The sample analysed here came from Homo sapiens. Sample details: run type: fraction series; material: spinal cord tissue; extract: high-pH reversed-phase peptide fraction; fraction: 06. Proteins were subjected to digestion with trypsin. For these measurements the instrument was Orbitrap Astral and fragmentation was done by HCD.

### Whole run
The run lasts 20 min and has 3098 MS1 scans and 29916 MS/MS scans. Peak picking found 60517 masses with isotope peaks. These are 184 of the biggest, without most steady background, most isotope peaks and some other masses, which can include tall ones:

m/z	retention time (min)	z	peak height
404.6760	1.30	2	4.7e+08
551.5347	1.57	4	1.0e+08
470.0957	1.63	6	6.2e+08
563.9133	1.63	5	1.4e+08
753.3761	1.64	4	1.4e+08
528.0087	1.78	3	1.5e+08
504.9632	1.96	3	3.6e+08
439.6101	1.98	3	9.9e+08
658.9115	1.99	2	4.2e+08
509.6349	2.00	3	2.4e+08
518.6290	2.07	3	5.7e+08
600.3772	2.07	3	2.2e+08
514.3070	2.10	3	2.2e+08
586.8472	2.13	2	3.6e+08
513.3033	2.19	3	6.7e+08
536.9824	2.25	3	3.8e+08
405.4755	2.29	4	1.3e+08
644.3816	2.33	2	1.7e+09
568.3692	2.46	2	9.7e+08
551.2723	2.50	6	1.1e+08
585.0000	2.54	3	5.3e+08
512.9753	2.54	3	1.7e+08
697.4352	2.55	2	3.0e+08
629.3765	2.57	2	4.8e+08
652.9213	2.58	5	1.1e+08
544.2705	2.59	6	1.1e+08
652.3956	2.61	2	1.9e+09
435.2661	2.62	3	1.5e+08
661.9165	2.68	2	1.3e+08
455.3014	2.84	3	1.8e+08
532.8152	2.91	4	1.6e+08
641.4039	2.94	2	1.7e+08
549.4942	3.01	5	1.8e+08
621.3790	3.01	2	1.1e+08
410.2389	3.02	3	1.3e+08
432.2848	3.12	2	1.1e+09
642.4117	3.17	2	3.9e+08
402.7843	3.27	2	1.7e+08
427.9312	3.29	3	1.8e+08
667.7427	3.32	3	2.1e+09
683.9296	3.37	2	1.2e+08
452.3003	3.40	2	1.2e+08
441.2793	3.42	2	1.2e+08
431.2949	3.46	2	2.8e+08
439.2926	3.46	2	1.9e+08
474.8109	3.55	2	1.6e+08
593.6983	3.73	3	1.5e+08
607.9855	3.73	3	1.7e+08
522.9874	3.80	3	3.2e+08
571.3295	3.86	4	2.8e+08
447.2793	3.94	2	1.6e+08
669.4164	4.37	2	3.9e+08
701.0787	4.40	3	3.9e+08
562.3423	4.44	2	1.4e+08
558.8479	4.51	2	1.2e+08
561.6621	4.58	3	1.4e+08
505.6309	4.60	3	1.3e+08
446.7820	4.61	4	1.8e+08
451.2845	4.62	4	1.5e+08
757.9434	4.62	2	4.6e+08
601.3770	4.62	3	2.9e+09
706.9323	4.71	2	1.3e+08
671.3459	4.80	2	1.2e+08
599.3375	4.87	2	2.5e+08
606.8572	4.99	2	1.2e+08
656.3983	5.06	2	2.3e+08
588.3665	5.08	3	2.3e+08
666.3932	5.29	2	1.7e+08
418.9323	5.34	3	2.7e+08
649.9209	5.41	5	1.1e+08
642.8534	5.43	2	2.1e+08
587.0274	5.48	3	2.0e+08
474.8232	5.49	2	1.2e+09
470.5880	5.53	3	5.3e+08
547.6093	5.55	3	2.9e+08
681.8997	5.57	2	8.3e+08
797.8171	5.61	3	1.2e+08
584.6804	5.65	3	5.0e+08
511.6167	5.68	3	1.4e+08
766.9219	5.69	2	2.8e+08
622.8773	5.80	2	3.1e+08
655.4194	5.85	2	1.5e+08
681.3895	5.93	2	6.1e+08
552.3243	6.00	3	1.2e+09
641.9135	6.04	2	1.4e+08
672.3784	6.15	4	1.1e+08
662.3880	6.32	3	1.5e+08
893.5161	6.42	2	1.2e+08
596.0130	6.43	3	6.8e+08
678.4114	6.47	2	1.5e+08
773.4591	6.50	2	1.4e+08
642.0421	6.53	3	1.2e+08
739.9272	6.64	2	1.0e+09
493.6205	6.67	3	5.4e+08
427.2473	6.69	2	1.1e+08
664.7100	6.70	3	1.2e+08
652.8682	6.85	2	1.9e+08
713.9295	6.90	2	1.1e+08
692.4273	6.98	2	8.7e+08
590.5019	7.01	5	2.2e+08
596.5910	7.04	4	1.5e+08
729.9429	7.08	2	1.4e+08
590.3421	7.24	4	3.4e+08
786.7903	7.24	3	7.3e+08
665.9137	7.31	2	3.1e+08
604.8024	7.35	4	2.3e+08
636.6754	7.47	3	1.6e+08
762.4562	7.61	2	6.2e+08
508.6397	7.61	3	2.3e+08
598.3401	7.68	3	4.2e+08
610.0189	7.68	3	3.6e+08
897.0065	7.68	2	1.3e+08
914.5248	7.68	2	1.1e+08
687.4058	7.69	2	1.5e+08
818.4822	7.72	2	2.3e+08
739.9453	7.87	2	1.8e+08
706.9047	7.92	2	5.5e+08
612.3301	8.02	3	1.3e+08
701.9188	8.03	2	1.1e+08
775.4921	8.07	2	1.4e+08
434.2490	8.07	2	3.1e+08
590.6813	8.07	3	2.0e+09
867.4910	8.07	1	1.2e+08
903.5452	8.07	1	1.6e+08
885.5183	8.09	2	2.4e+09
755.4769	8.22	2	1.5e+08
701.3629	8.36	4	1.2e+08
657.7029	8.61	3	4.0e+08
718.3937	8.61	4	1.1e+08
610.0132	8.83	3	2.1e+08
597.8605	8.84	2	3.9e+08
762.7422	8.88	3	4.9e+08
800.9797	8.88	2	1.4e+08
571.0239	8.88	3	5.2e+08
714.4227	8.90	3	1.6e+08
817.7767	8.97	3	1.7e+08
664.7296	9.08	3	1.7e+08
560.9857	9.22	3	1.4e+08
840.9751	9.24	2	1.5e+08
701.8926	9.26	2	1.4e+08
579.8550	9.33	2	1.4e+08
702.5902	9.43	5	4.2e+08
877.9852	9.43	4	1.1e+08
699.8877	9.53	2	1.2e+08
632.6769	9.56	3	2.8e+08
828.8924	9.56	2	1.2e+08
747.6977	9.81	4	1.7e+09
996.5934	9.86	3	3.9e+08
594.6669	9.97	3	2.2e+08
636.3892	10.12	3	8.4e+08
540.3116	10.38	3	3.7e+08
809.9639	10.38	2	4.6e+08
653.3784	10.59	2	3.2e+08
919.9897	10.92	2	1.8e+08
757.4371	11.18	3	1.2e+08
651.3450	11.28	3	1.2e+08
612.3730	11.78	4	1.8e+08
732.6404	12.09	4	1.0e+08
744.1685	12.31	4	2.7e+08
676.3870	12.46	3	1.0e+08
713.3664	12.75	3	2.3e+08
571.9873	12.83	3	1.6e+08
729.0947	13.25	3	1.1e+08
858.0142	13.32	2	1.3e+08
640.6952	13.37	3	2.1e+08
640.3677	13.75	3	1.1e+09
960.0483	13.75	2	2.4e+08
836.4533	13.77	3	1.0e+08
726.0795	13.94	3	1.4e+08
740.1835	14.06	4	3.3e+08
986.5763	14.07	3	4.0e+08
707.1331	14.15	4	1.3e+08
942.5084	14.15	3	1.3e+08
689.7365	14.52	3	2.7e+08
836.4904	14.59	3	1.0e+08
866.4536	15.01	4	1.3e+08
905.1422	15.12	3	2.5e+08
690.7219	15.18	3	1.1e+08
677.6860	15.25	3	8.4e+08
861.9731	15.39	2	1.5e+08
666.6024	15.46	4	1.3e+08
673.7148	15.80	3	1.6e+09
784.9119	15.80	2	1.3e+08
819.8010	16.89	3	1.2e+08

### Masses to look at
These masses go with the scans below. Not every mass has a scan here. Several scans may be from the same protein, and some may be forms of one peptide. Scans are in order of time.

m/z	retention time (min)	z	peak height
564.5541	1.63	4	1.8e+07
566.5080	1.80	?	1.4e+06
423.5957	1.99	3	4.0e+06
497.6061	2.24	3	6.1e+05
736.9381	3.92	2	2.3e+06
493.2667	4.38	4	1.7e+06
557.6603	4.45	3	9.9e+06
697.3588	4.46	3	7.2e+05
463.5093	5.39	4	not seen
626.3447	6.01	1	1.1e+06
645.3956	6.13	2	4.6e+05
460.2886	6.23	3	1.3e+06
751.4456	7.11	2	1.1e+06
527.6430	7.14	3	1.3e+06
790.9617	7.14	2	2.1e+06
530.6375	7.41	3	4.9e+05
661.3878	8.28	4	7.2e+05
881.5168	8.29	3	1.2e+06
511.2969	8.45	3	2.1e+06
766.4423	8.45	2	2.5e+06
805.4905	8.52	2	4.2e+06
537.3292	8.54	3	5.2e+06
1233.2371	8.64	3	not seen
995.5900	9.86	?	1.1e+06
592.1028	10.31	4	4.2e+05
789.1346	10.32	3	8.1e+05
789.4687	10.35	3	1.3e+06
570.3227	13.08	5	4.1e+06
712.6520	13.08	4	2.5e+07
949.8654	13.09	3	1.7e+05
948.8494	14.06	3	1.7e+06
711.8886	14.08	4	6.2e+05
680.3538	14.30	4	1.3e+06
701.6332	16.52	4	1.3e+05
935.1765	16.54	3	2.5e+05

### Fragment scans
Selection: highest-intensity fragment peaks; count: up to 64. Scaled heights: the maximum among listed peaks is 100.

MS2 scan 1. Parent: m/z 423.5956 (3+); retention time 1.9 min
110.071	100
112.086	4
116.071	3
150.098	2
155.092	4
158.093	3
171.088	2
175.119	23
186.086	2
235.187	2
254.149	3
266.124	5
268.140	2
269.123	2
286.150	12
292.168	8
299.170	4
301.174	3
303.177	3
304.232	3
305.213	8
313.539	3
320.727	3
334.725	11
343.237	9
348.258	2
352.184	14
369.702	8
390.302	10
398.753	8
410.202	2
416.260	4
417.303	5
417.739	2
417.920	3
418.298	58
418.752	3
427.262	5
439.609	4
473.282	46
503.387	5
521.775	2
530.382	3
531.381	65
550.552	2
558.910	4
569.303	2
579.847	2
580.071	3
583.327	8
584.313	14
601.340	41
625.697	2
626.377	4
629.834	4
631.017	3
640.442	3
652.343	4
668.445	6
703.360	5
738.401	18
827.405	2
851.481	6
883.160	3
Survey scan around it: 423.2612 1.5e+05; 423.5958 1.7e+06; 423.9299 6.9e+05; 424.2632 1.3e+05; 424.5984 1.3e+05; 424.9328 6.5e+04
Annotation: y1 (175.119) | y2 (303.177) | y3 (416.260) | y4 (473.282) | y5 (601.340) | y5^2 (301.174) | b3 (668.445) | b3^2 (334.725) | b4^2 (398.753) | b5^2 (427.262) | y1-17 (158.093) | y2-17 (286.150) | y5-17 (584.313) | b5-17^2 (418.752) | a3 (640.442) | precursor-17^3 (417.920) | int QG (186.086) | int LQG (299.170) | immonium H (110.071) | immonium R-17 (112.086) | tag ion (305.213)
Leading candidate: [TMTpro]-HLLQGLQR
ID confidence: 0.70
Also possible: [TMTpro]-LHLQGLQR [0.25]
Two adjacent residues could be the other way round.

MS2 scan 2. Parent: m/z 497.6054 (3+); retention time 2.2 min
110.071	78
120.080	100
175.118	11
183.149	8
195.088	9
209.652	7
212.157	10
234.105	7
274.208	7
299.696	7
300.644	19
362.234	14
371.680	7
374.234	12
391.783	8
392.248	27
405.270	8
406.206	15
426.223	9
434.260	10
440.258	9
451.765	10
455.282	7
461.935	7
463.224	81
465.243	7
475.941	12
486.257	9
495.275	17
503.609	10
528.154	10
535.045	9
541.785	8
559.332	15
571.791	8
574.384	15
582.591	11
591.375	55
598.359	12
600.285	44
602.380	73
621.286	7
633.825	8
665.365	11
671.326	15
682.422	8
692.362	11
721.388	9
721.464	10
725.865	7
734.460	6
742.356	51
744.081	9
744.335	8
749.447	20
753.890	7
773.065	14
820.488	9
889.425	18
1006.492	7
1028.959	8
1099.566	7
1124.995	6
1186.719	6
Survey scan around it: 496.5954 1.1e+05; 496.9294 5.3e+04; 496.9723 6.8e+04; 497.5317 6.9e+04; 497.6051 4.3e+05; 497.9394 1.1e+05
Annotation: y1 (175.118) | y4 (406.206) | y5 (463.224) | y6 (600.285) | y6^2 (300.644) | y7 (671.326) | y8 (742.356) | y8^2 (371.680) | y9 (889.425) | y11 (1099.566) | b1 (392.248) | b3 (602.380) | b4 (749.447) | b5 (820.488) | a3 (574.384) | int HG (195.088) | immonium H (110.071) | immonium F (120.080)
Leading candidate: [TMTpro]-SPLFAAHGGSSR
ID confidence: 0.99

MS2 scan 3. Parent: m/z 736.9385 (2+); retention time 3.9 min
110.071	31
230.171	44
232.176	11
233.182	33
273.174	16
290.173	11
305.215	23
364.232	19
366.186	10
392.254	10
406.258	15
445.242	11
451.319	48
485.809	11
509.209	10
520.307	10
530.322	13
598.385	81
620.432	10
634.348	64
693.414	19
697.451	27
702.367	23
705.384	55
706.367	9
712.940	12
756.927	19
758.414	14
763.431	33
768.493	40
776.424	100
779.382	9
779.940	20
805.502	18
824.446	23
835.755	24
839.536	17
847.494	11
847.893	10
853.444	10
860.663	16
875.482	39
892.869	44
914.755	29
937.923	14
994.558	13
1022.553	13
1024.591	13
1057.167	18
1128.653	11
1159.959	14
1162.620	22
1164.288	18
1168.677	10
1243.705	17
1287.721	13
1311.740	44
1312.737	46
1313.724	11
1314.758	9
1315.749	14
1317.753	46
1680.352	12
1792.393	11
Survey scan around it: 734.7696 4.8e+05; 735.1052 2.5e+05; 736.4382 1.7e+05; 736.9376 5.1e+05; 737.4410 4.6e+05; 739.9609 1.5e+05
Annotation: y1 (451.319) | y2 (598.385) | y3 (697.451) | y4 (768.493) | y5 (839.536) | b1 (406.258) | b2 (520.307) | b3 (634.348) | b4 (705.384) | b5 (776.424) | b6 (875.482) | b7 (1022.553) | b5-18 (758.414) | a6 (847.494) | a7 (994.558) | tag ion (305.215)
Leading candidate: [TMTpro]-TNNAAVFK[TMTpro]
ID confidence: 0.99

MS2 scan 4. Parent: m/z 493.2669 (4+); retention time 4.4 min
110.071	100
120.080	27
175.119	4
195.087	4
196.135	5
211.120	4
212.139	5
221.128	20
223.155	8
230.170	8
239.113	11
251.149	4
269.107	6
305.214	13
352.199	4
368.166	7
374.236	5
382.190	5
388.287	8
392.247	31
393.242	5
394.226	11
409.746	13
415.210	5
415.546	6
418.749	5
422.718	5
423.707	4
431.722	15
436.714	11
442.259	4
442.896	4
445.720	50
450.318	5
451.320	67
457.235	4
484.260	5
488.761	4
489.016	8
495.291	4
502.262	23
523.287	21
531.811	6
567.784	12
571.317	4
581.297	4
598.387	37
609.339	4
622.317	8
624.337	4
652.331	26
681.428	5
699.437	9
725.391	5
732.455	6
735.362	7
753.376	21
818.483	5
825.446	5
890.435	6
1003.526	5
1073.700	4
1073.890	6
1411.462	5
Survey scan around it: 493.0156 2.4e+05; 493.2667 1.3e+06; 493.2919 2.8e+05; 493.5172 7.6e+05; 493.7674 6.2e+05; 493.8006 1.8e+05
Annotation: y1 (451.320) | y2 (598.387) | y3 (699.437) | y4^2 (418.749) | y7^2 (609.339) | b1 (392.247) | b2 (523.287) | b3 (652.331) | b4 (753.376) | b5 (890.435) | b5^2 (445.720) | b6 (1003.526) | b6^2 (502.262) | b7^2 (567.784) | y3-18 (681.428) | y4-18 (818.483) | y4-18^2 (409.746) | y6-18^2 (531.811) | b4-18 (735.362) | b5-18^2 (436.714) | a2 (495.291) | a3 (624.337) | precursor-18^4 (488.761) | precursor-17^4 (489.016) | int TH-28 (211.120) | int HI-28 (223.155) | int TH (239.113) | int HI (251.149) | int MH (269.107) | int THI (352.199) | int HIM (382.190) | immonium H (110.071) | immonium F (120.080) | tag ion (305.214)
Leading candidate: [TMTpro]-SMETHIMHTFK[TMTpro]
ID confidence: 0.99

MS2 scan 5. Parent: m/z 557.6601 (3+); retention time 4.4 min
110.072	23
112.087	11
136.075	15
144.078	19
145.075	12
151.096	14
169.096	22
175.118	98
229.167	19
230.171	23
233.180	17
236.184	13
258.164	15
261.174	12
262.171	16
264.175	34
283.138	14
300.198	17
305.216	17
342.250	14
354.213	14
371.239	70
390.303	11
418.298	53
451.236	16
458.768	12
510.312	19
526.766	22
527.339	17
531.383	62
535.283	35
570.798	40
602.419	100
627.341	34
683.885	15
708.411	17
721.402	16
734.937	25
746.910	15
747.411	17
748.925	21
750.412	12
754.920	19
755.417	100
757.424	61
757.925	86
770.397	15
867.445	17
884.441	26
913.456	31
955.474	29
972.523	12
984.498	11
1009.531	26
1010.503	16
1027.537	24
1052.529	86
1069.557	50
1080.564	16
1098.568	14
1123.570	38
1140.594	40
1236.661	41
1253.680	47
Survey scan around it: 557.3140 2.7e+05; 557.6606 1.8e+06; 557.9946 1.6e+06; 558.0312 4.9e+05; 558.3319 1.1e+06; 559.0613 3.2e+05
Annotation: y1 (175.118) | y3 (371.239) | y4 (527.339) | y4^2 (264.175) | y7^2 (451.236) | y9 (1069.557) | y9^2 (535.283) | y10 (1140.594) | y10^2 (570.798) | y11 (1253.680) | y11^2 (627.341) | b1 (418.298) | b2 (531.383) | b3 (602.419) | b11^2 (748.925) | y3-17 (354.213) | y4-17 (510.312) | y6-17 (770.397) | y7-17 (884.441) | y8-17 (955.474) | y9-17 (1052.529) | y9-17^2 (526.766) | y10-17 (1123.570) | y11-17 (1236.661) | a1 (390.303) | int AP (169.096) | int PAN (283.138) | immonium R-17 (112.087) | tag ion (305.216)
Leading candidate: [TMTpro]-IIAPANMERPVR
ID confidence: 0.99

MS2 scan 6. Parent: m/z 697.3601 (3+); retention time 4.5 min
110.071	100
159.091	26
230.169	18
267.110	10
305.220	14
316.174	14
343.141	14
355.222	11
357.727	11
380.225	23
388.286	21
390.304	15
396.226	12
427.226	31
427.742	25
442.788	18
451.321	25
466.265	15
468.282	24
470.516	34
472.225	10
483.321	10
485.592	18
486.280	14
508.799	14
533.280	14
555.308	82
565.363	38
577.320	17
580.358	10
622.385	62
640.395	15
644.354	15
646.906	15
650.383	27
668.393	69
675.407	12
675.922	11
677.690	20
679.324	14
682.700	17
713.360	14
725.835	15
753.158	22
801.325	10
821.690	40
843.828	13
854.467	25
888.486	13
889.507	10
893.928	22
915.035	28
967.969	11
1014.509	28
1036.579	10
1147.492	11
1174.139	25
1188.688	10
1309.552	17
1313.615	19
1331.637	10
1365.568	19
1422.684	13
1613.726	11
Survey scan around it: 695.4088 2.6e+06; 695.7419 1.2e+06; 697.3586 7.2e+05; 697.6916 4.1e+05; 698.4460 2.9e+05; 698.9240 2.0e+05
Annotation: y1 (451.321) | y2 (565.363) | y3 (622.385) | y4^2 (380.225) | y5 (888.486) | y9 (1422.684) | b1 (468.282) | b2 (555.308) | b3 (668.393) | b4 (854.467) | b5 (1014.509) | b8 (1331.637) | b3-18 (650.383) | b8-18 (1313.615) | b9-18^2 (725.835) | a3 (640.395) | int EH (267.110) | immonium H (110.071) | immonium W (159.091)
Leading candidate: [TMTpro]-YSIWC[Carbamidomethyl]STEHGNK[TMTpro]
ID confidence: 0.99

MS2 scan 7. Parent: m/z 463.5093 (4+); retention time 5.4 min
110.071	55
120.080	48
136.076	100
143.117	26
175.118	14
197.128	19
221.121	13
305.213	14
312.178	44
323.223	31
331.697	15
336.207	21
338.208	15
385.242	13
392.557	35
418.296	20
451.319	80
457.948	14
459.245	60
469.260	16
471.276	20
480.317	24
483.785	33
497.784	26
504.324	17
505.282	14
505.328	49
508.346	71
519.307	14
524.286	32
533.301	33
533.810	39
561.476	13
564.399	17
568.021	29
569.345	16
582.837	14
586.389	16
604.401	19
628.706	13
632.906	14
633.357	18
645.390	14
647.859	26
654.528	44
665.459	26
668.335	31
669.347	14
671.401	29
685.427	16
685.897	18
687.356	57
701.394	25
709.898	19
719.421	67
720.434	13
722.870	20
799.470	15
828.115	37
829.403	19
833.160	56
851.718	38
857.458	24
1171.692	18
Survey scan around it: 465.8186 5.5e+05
Annotation: y1 (175.118) | y2 (312.178) | y3 (459.245) | y5 (687.356) | y7 (857.458) | b7^2 (497.784) | b8^2 (533.301) | b9^2 (582.837) | y5-18 (669.347) | immonium H (110.071) | immonium F (120.080) | tag ion (305.213)
Leading candidate: [TMTpro]-Q[Ammonia-loss]LLGSAHAVEVFHR
ID confidence: 0.35

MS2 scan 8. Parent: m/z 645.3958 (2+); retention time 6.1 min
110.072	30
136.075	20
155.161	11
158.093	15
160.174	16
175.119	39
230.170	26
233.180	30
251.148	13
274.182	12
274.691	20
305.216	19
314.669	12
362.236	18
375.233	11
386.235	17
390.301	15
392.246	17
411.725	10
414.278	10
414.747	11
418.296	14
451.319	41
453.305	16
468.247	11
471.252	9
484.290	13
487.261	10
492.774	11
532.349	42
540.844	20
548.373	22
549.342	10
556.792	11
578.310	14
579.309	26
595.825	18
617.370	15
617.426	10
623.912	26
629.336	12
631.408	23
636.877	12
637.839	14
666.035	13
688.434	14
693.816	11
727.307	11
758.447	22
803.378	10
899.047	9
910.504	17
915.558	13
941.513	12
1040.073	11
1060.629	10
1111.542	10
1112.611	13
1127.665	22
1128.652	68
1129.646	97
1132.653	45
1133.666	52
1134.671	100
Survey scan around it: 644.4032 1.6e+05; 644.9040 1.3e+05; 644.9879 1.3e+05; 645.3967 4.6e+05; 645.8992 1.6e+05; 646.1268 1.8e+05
Annotation: y1 (175.119) | y3 (375.233) | y7 (758.447) | b1 (418.296) | b3 (631.408) | b6 (915.558) | y1-17 (158.093) | a1 (390.301) | precursor-17^2 (636.877) | tag ion (305.216)
Leading candidate: [TMTpro]-LNVQGVSLR
ID confidence: 0.98

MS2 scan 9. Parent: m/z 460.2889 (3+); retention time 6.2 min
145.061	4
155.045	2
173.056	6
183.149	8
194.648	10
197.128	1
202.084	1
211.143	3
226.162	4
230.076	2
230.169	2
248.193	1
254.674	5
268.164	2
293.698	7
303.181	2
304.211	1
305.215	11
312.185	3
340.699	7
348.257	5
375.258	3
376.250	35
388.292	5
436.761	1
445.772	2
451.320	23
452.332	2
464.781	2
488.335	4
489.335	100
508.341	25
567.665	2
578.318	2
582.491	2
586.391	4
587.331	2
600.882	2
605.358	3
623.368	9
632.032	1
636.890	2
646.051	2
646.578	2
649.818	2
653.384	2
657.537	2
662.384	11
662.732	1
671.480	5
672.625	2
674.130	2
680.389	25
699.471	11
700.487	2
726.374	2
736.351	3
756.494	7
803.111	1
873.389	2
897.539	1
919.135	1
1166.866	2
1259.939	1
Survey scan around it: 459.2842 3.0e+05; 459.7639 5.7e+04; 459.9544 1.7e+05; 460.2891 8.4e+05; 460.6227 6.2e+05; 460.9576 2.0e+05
Annotation: y1 (451.320) | y1^2 (226.162) | y5^2 (445.772) | b1 (376.250) | b2 (489.335) | b3 (586.391) | y5-18^2 (436.761) | a1 (348.257) | int LP-28 (183.149) | int LP (211.143) | tag ion (305.215)
Leading candidate: [TMTpro]-ALPENVK[TMTpro]
ID confidence: 0.70

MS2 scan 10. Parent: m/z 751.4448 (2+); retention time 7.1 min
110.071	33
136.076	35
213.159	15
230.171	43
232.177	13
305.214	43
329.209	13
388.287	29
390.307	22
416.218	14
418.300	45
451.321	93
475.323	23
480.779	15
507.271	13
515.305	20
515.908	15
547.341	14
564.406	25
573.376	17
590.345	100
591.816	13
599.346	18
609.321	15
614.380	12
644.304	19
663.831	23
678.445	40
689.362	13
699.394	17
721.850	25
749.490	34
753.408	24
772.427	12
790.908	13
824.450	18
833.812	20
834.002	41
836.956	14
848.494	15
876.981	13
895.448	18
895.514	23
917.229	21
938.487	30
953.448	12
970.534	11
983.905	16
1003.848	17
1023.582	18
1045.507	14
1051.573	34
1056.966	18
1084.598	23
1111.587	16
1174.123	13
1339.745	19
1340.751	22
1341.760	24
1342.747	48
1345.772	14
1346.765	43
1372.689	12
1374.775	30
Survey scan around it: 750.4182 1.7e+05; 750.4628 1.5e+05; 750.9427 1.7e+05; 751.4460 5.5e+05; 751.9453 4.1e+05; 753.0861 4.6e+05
Annotation: y1 (451.321) | y2 (564.406) | y3 (678.445) | y4 (749.490) | y7 (1084.598) | b1 (418.300) | b2 (475.323) | b3 (590.345) | b4 (753.408) | b5 (824.450) | b6 (938.487) | b7 (1051.573) | y5-17 (895.514) | a1 (390.307) | a7 (1023.582) | immonium Y (136.076) | tag ion (305.214)
Leading candidate: [TMTpro]-LGDYANLK[TMTpro]
ID confidence: 0.99

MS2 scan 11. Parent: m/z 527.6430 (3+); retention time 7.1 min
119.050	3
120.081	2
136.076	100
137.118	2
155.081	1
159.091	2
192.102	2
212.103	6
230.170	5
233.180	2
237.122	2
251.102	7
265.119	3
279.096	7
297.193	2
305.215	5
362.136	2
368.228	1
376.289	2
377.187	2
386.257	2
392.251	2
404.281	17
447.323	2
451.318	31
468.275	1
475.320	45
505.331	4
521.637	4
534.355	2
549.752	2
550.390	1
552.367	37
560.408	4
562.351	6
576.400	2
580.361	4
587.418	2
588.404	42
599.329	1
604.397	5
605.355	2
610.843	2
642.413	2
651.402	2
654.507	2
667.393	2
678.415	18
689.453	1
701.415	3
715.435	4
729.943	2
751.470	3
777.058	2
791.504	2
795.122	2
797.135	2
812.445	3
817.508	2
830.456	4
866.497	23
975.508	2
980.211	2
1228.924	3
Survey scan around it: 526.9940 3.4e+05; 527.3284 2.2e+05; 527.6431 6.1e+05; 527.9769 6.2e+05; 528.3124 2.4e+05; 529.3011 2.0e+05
Annotation: y1 (451.318) | y2 (552.367) | y3 (715.435) | y4 (830.456) | b1 (404.281) | b2 (475.320) | b3 (588.404) | b4 (751.470) | b5 (866.497) | y2-18 (534.355) | y4-18 (812.445) | y5-18 (975.508) | a1 (376.289) | a2 (447.323) | a3 (560.408) | precursor-18^3 (521.637) | int YT-28 (237.122) | int YD-28 (251.102) | int YT (265.119) | int YD (279.096) | immonium Y (136.076) | tag ion (305.215)
Leading candidate: [TMTpro]-VAIYDYTK[TMTpro]
ID confidence: 0.99

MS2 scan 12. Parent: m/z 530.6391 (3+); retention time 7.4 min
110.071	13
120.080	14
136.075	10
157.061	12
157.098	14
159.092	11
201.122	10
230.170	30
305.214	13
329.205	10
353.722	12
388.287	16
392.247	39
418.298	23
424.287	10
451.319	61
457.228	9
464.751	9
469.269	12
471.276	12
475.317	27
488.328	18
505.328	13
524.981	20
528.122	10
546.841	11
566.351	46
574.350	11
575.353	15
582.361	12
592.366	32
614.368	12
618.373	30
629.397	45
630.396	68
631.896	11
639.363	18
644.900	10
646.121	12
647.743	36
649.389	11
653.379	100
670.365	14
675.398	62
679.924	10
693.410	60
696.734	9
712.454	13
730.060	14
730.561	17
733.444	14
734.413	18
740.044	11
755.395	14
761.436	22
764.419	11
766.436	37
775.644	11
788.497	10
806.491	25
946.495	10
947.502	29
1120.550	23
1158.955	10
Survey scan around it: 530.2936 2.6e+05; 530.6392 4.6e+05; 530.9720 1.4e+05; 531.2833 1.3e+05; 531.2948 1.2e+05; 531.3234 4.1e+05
Annotation: y1 (451.319) | y2 (566.351) | y3 (653.379) | b1 (392.247) | b2 (505.328) | b3 (592.366) | b4 (693.410) | b5 (806.491) | b3-18 (574.350) | b4-18 (675.398) | b5-18 (788.497) | tag ion (305.214)
Leading candidate: [TMTpro]-SISTLMSDK[TMTpro]
ID confidence: 0.99

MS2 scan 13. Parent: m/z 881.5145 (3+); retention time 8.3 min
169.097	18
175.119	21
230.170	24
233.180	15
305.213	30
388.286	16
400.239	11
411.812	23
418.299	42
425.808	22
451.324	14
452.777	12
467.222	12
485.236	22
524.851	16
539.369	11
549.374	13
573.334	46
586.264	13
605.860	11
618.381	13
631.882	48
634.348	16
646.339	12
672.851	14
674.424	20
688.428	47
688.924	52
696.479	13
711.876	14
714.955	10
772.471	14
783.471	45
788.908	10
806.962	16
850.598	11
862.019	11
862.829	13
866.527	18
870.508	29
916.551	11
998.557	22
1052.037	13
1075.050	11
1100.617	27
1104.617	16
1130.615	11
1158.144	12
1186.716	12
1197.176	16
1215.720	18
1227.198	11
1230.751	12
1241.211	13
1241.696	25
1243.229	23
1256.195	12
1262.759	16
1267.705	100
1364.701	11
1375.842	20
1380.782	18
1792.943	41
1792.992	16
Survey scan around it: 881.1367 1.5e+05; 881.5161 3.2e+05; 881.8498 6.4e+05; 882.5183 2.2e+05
Annotation: y1 (175.119) | y5 (573.334) | y7 (783.471) | y8 (870.508) | y9 (998.557) | y12 (1267.705) | y12^2 (634.348) | y13 (1380.782) | y17 (1792.943) | b1 (418.299) | b2 (850.598) | b2^2 (425.808) | b6 (1262.759) | b6^2 (631.882) | b7 (1375.842) | b7^2 (688.428) | b9^2 (772.471) | y18-17^2 (1104.617) | int PA (169.097) | int PATQS (485.236) | tag ion (305.213) | b7^2+i (688.924)
Leading candidate: [TMTpro]-LK[TMTpro]PEGELPATQSPIPSTIR
ID confidence: 0.99

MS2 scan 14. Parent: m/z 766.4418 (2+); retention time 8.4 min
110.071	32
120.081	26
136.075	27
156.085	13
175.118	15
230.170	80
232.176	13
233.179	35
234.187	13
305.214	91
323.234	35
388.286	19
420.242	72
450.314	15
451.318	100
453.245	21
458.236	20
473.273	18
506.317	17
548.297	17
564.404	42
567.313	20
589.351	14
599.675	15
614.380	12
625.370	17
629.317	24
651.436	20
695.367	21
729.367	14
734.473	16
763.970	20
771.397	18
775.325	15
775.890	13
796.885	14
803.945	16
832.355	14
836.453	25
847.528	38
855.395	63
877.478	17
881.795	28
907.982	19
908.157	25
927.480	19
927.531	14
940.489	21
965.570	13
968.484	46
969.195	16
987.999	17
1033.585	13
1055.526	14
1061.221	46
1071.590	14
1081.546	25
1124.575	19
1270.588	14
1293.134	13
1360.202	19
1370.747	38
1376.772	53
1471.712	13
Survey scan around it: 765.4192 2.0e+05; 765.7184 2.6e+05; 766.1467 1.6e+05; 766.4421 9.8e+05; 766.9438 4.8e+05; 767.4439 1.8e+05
Annotation: y1 (451.318) | y2 (564.404) | y5 (965.570) | b1 (420.242) | b2 (567.313) | b3 (695.367) | b4 (855.395) | b5 (968.484) | b6 (1081.546) | a5 (940.489) | immonium F (120.081) | tag ion (305.214)
Leading candidate: [TMTpro]-DFQC[Carbamidomethyl]LIK[TMTpro]
ID confidence: 0.98

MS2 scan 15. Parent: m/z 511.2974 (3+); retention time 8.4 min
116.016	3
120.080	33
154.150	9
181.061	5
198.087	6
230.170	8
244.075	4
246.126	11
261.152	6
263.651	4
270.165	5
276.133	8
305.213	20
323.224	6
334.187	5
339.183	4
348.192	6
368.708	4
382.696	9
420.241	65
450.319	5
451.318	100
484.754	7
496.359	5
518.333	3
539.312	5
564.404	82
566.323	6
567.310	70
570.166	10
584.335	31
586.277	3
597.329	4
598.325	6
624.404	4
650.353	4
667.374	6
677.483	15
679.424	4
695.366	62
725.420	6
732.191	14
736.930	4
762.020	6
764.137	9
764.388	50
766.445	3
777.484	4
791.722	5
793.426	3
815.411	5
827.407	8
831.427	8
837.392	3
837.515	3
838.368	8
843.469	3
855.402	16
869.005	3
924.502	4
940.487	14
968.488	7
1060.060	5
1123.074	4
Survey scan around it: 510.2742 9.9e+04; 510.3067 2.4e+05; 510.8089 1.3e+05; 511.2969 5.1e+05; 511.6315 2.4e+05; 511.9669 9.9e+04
Same neutral mass as scan 14, at another charge and at about the same time. Recurring here: that scan's b1, b2, b3, b4, b5, y1 and y2.
Annotation: y1 (451.318) | y2 (564.404) | y3 (677.483) | y4 (837.515) | b1 (420.241) | b2 (567.310) | b3 (695.366) | b4 (855.402) | b5 (968.488) | b4-18 (837.392) | b4-17 (838.368) | a2 (539.312) | a3 (667.374) | a4 (827.407) | a5 (940.487) | precursor^2 (766.445) | int FQ (276.133) | immonium F (120.080) | tag ion (305.213)
Leading candidate: [TMTpro]-DFQC[Carbamidomethyl]LIK[TMTpro]
ID confidence: 0.99

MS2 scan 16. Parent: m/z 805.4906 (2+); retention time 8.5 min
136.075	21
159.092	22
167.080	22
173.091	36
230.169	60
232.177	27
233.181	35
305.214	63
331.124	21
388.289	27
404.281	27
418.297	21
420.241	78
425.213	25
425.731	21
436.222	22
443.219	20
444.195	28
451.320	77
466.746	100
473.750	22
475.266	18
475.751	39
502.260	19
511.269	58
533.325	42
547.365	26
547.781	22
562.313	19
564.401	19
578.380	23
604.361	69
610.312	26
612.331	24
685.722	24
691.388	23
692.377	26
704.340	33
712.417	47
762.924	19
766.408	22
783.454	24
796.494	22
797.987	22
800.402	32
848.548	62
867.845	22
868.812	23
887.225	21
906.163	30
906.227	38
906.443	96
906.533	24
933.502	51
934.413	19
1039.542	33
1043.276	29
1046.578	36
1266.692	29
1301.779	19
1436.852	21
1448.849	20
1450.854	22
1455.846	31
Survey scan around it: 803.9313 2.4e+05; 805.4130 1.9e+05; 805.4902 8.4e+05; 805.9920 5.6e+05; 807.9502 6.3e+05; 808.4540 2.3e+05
Annotation: y1 (451.320) | y2 (564.401) | y5 (848.548) | b1 (420.241) | b2 (533.325) | b3 (604.361) | b4 (691.388) | b7 (933.502) | b8 (1046.578) | precursor-18^2 (796.494) | tag ion (305.214)
Leading candidate: [TMTpro]-DLASAGNLLK[TMTpro]
ID confidence: 0.99

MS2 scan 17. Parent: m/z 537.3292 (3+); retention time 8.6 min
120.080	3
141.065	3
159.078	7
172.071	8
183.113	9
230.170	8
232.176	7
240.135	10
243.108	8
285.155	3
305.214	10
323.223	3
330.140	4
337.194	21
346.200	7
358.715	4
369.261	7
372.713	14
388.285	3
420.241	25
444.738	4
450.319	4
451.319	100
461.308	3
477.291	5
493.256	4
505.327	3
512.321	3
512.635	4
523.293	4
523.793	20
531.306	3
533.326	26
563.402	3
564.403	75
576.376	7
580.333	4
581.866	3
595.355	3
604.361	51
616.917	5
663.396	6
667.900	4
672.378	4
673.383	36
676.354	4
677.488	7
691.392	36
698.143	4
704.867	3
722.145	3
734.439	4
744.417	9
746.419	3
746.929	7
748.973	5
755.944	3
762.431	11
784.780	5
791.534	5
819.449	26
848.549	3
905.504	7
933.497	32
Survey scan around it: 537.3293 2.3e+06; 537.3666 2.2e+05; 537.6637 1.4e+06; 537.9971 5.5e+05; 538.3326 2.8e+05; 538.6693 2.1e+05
The same neutral mass as scan 16, at another charge and at about the same time. The peaks in common include scan 16's b1, b2, b3, b4, b7, y1, y2 and y5.
Annotation: y1 (451.319) | y2 (564.403) | y3 (677.488) | y4 (791.534) | y5 (848.549) | b1 (420.241) | b2 (533.326) | b3 (604.361) | b4 (691.392) | b5 (762.431) | b6 (819.449) | b7 (933.497) | b4-18 (673.383) | b5-18 (744.417) | a2 (505.327) | a4 (663.396) | a5 (734.439) | a7 (905.504) | int AS-18 (141.065) | int AS (159.078) | int GN (172.071) | int AGN (243.108) | int GNL (285.155) | int SAGN (330.140) | tag ion (305.214)
Leading candidate: [TMTpro]-DLASAGNLLK[TMTpro]
ID confidence: 0.99

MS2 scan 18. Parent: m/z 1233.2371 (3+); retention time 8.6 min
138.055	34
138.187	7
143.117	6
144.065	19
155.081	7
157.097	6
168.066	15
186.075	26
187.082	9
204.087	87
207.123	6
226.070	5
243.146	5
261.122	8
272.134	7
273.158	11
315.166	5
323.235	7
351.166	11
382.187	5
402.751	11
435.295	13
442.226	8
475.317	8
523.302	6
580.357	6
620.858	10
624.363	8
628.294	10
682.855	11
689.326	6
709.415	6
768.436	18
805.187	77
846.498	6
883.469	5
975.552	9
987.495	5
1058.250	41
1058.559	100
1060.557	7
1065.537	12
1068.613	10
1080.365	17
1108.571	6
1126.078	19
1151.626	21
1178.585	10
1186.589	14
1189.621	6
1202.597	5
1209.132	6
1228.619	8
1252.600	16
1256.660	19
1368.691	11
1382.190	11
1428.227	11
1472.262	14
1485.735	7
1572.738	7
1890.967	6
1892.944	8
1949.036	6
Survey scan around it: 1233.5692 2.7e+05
Annotation: nothing assigned
Leading candidate: none found

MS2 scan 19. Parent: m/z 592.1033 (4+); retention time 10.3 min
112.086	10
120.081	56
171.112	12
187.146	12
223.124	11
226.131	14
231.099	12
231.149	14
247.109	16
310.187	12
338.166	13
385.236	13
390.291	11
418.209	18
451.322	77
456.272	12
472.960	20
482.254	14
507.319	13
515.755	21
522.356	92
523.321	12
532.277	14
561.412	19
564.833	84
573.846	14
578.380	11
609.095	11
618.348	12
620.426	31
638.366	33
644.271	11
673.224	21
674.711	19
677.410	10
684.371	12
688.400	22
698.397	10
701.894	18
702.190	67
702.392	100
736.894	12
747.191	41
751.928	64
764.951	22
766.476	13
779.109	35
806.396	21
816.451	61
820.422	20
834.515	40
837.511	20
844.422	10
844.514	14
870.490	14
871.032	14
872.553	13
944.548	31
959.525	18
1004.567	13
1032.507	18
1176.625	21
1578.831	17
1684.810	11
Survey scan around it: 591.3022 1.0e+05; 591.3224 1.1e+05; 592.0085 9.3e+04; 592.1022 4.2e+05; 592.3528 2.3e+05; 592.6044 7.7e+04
Annotation: y1 (451.322) | y2 (522.356) | b3^2 (507.319) | b4^2 (564.833) | b5^2 (638.366) | b6^2 (702.392) | b7^2 (751.928) | b8^2 (816.451) | immonium F (120.081)
Leading candidate: [TMTpro]-K[TMTpro]FEDFQVELVAK[TMTpro]
ID confidence: 0.99

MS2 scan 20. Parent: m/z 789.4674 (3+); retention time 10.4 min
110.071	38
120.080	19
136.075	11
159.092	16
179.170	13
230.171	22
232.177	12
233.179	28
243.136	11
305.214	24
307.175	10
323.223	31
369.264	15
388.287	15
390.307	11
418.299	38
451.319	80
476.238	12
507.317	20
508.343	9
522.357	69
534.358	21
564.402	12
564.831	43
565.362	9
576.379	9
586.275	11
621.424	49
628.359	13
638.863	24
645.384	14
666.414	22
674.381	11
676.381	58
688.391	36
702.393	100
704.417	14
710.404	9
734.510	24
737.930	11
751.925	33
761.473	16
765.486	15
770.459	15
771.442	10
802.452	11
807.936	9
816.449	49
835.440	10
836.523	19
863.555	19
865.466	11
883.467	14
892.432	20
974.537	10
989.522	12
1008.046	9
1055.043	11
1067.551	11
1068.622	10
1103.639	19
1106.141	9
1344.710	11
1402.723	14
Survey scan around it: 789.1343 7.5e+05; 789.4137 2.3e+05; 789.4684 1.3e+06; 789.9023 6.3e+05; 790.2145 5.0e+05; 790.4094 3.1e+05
Annotation: y1 (451.319) | y2 (522.357) | y3 (621.424) | y4 (734.510) | y5 (863.555) | b1^2 (369.264) | b3^2 (507.317) | b4^2 (564.831) | b6^2 (702.393) | b7^2 (751.925) | b8^2 (816.449) | b8-17^2 (807.936) | immonium F (120.080) | tag ion (305.214)
Leading candidate: [TMTpro]-K[TMTpro]FEDFQVELVAK[TMTpro] via the M+1 peak
ID confidence: 0.99

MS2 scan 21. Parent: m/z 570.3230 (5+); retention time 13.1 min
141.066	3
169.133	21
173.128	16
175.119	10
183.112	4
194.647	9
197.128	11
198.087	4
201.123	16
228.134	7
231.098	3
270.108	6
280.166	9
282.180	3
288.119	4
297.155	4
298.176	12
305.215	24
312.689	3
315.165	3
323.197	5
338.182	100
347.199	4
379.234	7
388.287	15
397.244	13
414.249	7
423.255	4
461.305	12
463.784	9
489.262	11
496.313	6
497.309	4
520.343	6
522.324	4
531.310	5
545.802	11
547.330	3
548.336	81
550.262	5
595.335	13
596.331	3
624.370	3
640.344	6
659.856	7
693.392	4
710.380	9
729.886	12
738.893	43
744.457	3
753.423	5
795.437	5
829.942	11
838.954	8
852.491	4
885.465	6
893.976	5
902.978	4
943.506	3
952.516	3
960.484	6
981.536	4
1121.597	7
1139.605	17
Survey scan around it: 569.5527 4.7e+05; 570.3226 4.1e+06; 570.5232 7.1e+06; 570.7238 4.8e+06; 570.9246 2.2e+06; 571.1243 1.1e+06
Annotation: y1 (175.119) | y2 (338.182) | y4 (550.262) | y8^2 (489.262) | y9^2 (545.802) | y10^2 (595.335) | y11^2 (659.856) | y12^2 (710.380) | y13^2 (738.893) | y14^2 (795.437) | y15^2 (838.954) | y16^2 (902.978) | y17^2 (952.516) | b2 (548.336) | b3^2 (323.197) | b4 (744.457) | b5^2 (423.255) | b7^2 (522.324) | y8-17 (960.484) | y13-18^2 (729.886) | y15-18^2 (829.942) | y16-18^2 (893.976) | y17-18^2 (943.506) | b2-17 (531.310) | b5-18^2 (414.249) | b6-18^2 (463.784) | a2 (520.343) | int PV-28 (169.133) | int VT-28 (173.128) | int VT-18 (183.112) | int PV (197.128) | int VT (201.123) | int VQ (228.134) | int TE (231.098) | int GTE-18 (270.108) | int PVT-18 (280.166) | int GTE (288.119) | int VQS-18 (297.155) | int PVT (298.176) | int VQS (315.165) | int PVTV (397.244) | int PVTVV (496.313) | int PVTVVQ (624.370) | tag ion (305.215)
Leading candidate: DK[TMTpro]PVTVVQSIGTEVIGTLRPDYR
ID confidence: 0.99

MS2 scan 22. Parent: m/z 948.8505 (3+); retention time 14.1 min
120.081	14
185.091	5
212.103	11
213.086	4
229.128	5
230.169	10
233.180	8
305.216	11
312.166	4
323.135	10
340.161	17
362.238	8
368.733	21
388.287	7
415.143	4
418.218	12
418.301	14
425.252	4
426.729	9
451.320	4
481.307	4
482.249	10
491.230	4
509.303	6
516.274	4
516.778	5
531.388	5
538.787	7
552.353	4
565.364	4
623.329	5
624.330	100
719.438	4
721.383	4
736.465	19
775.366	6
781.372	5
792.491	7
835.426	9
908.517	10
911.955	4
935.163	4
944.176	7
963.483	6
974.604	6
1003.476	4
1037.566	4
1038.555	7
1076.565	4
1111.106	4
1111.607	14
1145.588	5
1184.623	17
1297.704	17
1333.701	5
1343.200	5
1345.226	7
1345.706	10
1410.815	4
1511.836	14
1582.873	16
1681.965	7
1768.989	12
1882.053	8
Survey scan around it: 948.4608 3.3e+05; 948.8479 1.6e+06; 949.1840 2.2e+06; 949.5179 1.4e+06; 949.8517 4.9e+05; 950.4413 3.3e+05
Annotation: y1 (451.320) | y3 (736.465) | y3^2 (368.733) | y5 (908.517) | y6 (1037.566) | y7 (1184.623) | y8 (1297.704) | y10 (1511.836) | y11 (1582.873) | y12 (1681.965) | y13 (1768.989) | y14 (1882.053) | y17^2 (1111.106) | b1 (362.238) | b2 (509.303) | b3 (624.330) | b4 (721.383) | b5 (835.426) | b6 (963.483) | b7 (1076.565) | b10 (1333.701) | y3-17 (719.438) | b8-18 (1145.588) | a2 (481.307) | int DP-28 (185.091) | int PN (212.103) | int DP (213.086) | int PNQ (340.161) | immonium F (120.081) | tag ion (305.216)
Leading candidate: [TMTpro]-GFDPNQLSVATLLFEGDREK[TMTpro]
ID confidence: 0.99

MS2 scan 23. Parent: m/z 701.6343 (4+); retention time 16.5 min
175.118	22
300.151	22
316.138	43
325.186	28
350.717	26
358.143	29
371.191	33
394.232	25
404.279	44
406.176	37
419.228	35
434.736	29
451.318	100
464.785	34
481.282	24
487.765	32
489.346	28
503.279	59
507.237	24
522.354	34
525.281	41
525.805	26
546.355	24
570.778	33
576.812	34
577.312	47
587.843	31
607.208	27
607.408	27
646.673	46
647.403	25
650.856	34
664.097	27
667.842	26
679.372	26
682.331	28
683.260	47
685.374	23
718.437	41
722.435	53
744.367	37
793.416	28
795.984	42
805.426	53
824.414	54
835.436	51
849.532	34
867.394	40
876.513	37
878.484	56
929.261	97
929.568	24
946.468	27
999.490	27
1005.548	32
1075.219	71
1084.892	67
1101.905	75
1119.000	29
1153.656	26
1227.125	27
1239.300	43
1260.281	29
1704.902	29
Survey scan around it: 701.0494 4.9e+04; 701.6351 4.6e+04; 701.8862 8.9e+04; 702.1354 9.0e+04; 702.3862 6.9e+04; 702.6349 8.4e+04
Annotation: y1 (451.318) | y2 (522.354) | y4 (722.435) | b4 (647.403) | b5 (718.437) | b7 (876.513) | b8 (1005.548)
Leading candidate: [TMTpro]-LAASASAEFFADIALAPMEAAK[TMTpro]
ID confidence: 0.90

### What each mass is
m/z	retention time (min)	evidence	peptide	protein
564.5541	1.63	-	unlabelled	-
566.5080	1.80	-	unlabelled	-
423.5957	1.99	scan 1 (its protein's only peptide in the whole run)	[TMTpro]-HLLQGLQR (uncertain)	EXOC3L4, if the peptide is right (rests on one peptide)
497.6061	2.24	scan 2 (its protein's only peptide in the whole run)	[TMTpro]-SPLFAAHGGSSR	NADSYN1 (rests on one peptide)
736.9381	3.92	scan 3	[TMTpro]-TNNAAVFK[TMTpro]	BLTP1
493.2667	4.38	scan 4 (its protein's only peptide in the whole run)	[TMTpro]-SMETHIMHTFK[TMTpro]	RFK (rests on one peptide)
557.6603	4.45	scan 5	[TMTpro]-IIAPANMERPVR	ABI1
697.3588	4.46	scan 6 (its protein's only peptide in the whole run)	[TMTpro]-YSIWC[Carbamidomethyl]STEHGNK[TMTpro]	YTHDF3 (or a close relative) (rests on one peptide)
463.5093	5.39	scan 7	[TMTpro]-Q[Ammonia-loss]LLGSAHAVEVFHR (only a guess)	SPTA1, if the peptide is right
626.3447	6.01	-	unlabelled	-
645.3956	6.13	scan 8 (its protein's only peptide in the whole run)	[TMTpro]-LNVQGVSLR	TRPM2 (rests on one peptide)
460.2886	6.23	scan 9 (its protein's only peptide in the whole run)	[TMTpro]-ALPENVK[TMTpro] (uncertain)	ENTPD1 (or a close relative), if the peptide is right (rests on one peptide)
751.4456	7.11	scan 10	[TMTpro]-LGDYANLK[TMTpro]	SPTA1
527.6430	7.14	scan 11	[TMTpro]-VAIYDYTK[TMTpro]	ABI1 (or a close relative)
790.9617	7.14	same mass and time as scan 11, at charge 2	[TMTpro]-VAIYDYTK[TMTpro]	ABI1 (or a close relative)
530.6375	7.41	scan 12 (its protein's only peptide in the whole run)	[TMTpro]-SISTLMSDK[TMTpro]	SLC4A2 (rests on one peptide)
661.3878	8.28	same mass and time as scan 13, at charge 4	[TMTpro]-LK[TMTpro]PEGELPATQSPIPSTIR	HEPACAM
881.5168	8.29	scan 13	[TMTpro]-LK[TMTpro]PEGELPATQSPIPSTIR	HEPACAM
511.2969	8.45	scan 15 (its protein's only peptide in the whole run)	[TMTpro]-DFQC[Carbamidomethyl]LIK[TMTpro]	PXK (rests on one peptide)
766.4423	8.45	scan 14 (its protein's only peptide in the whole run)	[TMTpro]-DFQC[Carbamidomethyl]LIK[TMTpro]	PXK (rests on one peptide)
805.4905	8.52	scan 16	[TMTpro]-DLASAGNLLK[TMTpro]	SPTA1
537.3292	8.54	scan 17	[TMTpro]-DLASAGNLLK[TMTpro]	SPTA1
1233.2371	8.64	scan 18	unlabelled	-
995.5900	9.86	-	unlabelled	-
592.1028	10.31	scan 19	[TMTpro]-K[TMTpro]FEDFQVELVAK[TMTpro]	SPTA1
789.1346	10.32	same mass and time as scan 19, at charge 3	[TMTpro]-K[TMTpro]FEDFQVELVAK[TMTpro]	SPTA1
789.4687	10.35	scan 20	[TMTpro]-K[TMTpro]FEDFQVELVAK[TMTpro] via the M+1 peak	SPTA1
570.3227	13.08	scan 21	DK[TMTpro]PVTVVQSIGTEVIGTLRPDYR	HEPACAM (or a close relative)
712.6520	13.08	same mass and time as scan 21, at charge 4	DK[TMTpro]PVTVVQSIGTEVIGTLRPDYR	HEPACAM (or a close relative)
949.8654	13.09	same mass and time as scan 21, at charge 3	DK[TMTpro]PVTVVQSIGTEVIGTLRPDYR	HEPACAM (or a close relative)
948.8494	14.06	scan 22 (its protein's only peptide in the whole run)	[TMTpro]-GFDPNQLSVATLLFEGDREK[TMTpro]	AGPS (rests on one peptide)
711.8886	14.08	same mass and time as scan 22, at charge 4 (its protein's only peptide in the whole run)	[TMTpro]-GFDPNQLSVATLLFEGDREK[TMTpro]	AGPS (rests on one peptide)
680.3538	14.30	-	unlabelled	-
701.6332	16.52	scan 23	[TMTpro]-LAASASAEFFADIALAPMEAAK[TMTpro]	SLC25A3
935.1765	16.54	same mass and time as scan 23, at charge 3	[TMTpro]-LAASASAEFFADIALAPMEAAK[TMTpro]	SLC25A3

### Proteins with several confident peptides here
- Scans 5 and 11: 2 peptides of Abl interactor 1 (ABI1, Q8IZP0). These scans cover residues 124-135 and 452-459 of its 508 residues. 1 of the peptides could also come from a close relative.
- Scans 10, 16, 17, 19 and 20: 3 peptides of Spectrin alpha chain, erythrocytic 1 (SPTA1, P02549). These scans cover residues 199-210, 1496-1503 and 1638-1647 of its 2419 residues. Scan 7 may belong here too.
- Scans 13 and 21: 2 peptides of Isoform 2 of Hepatic and glial cell adhesion molecule (HEPACAM, Q14CZ8-2). These scans cover residues 74-96 and 289-307 of its 367 residues. 1 of the peptides could also come from a close relative.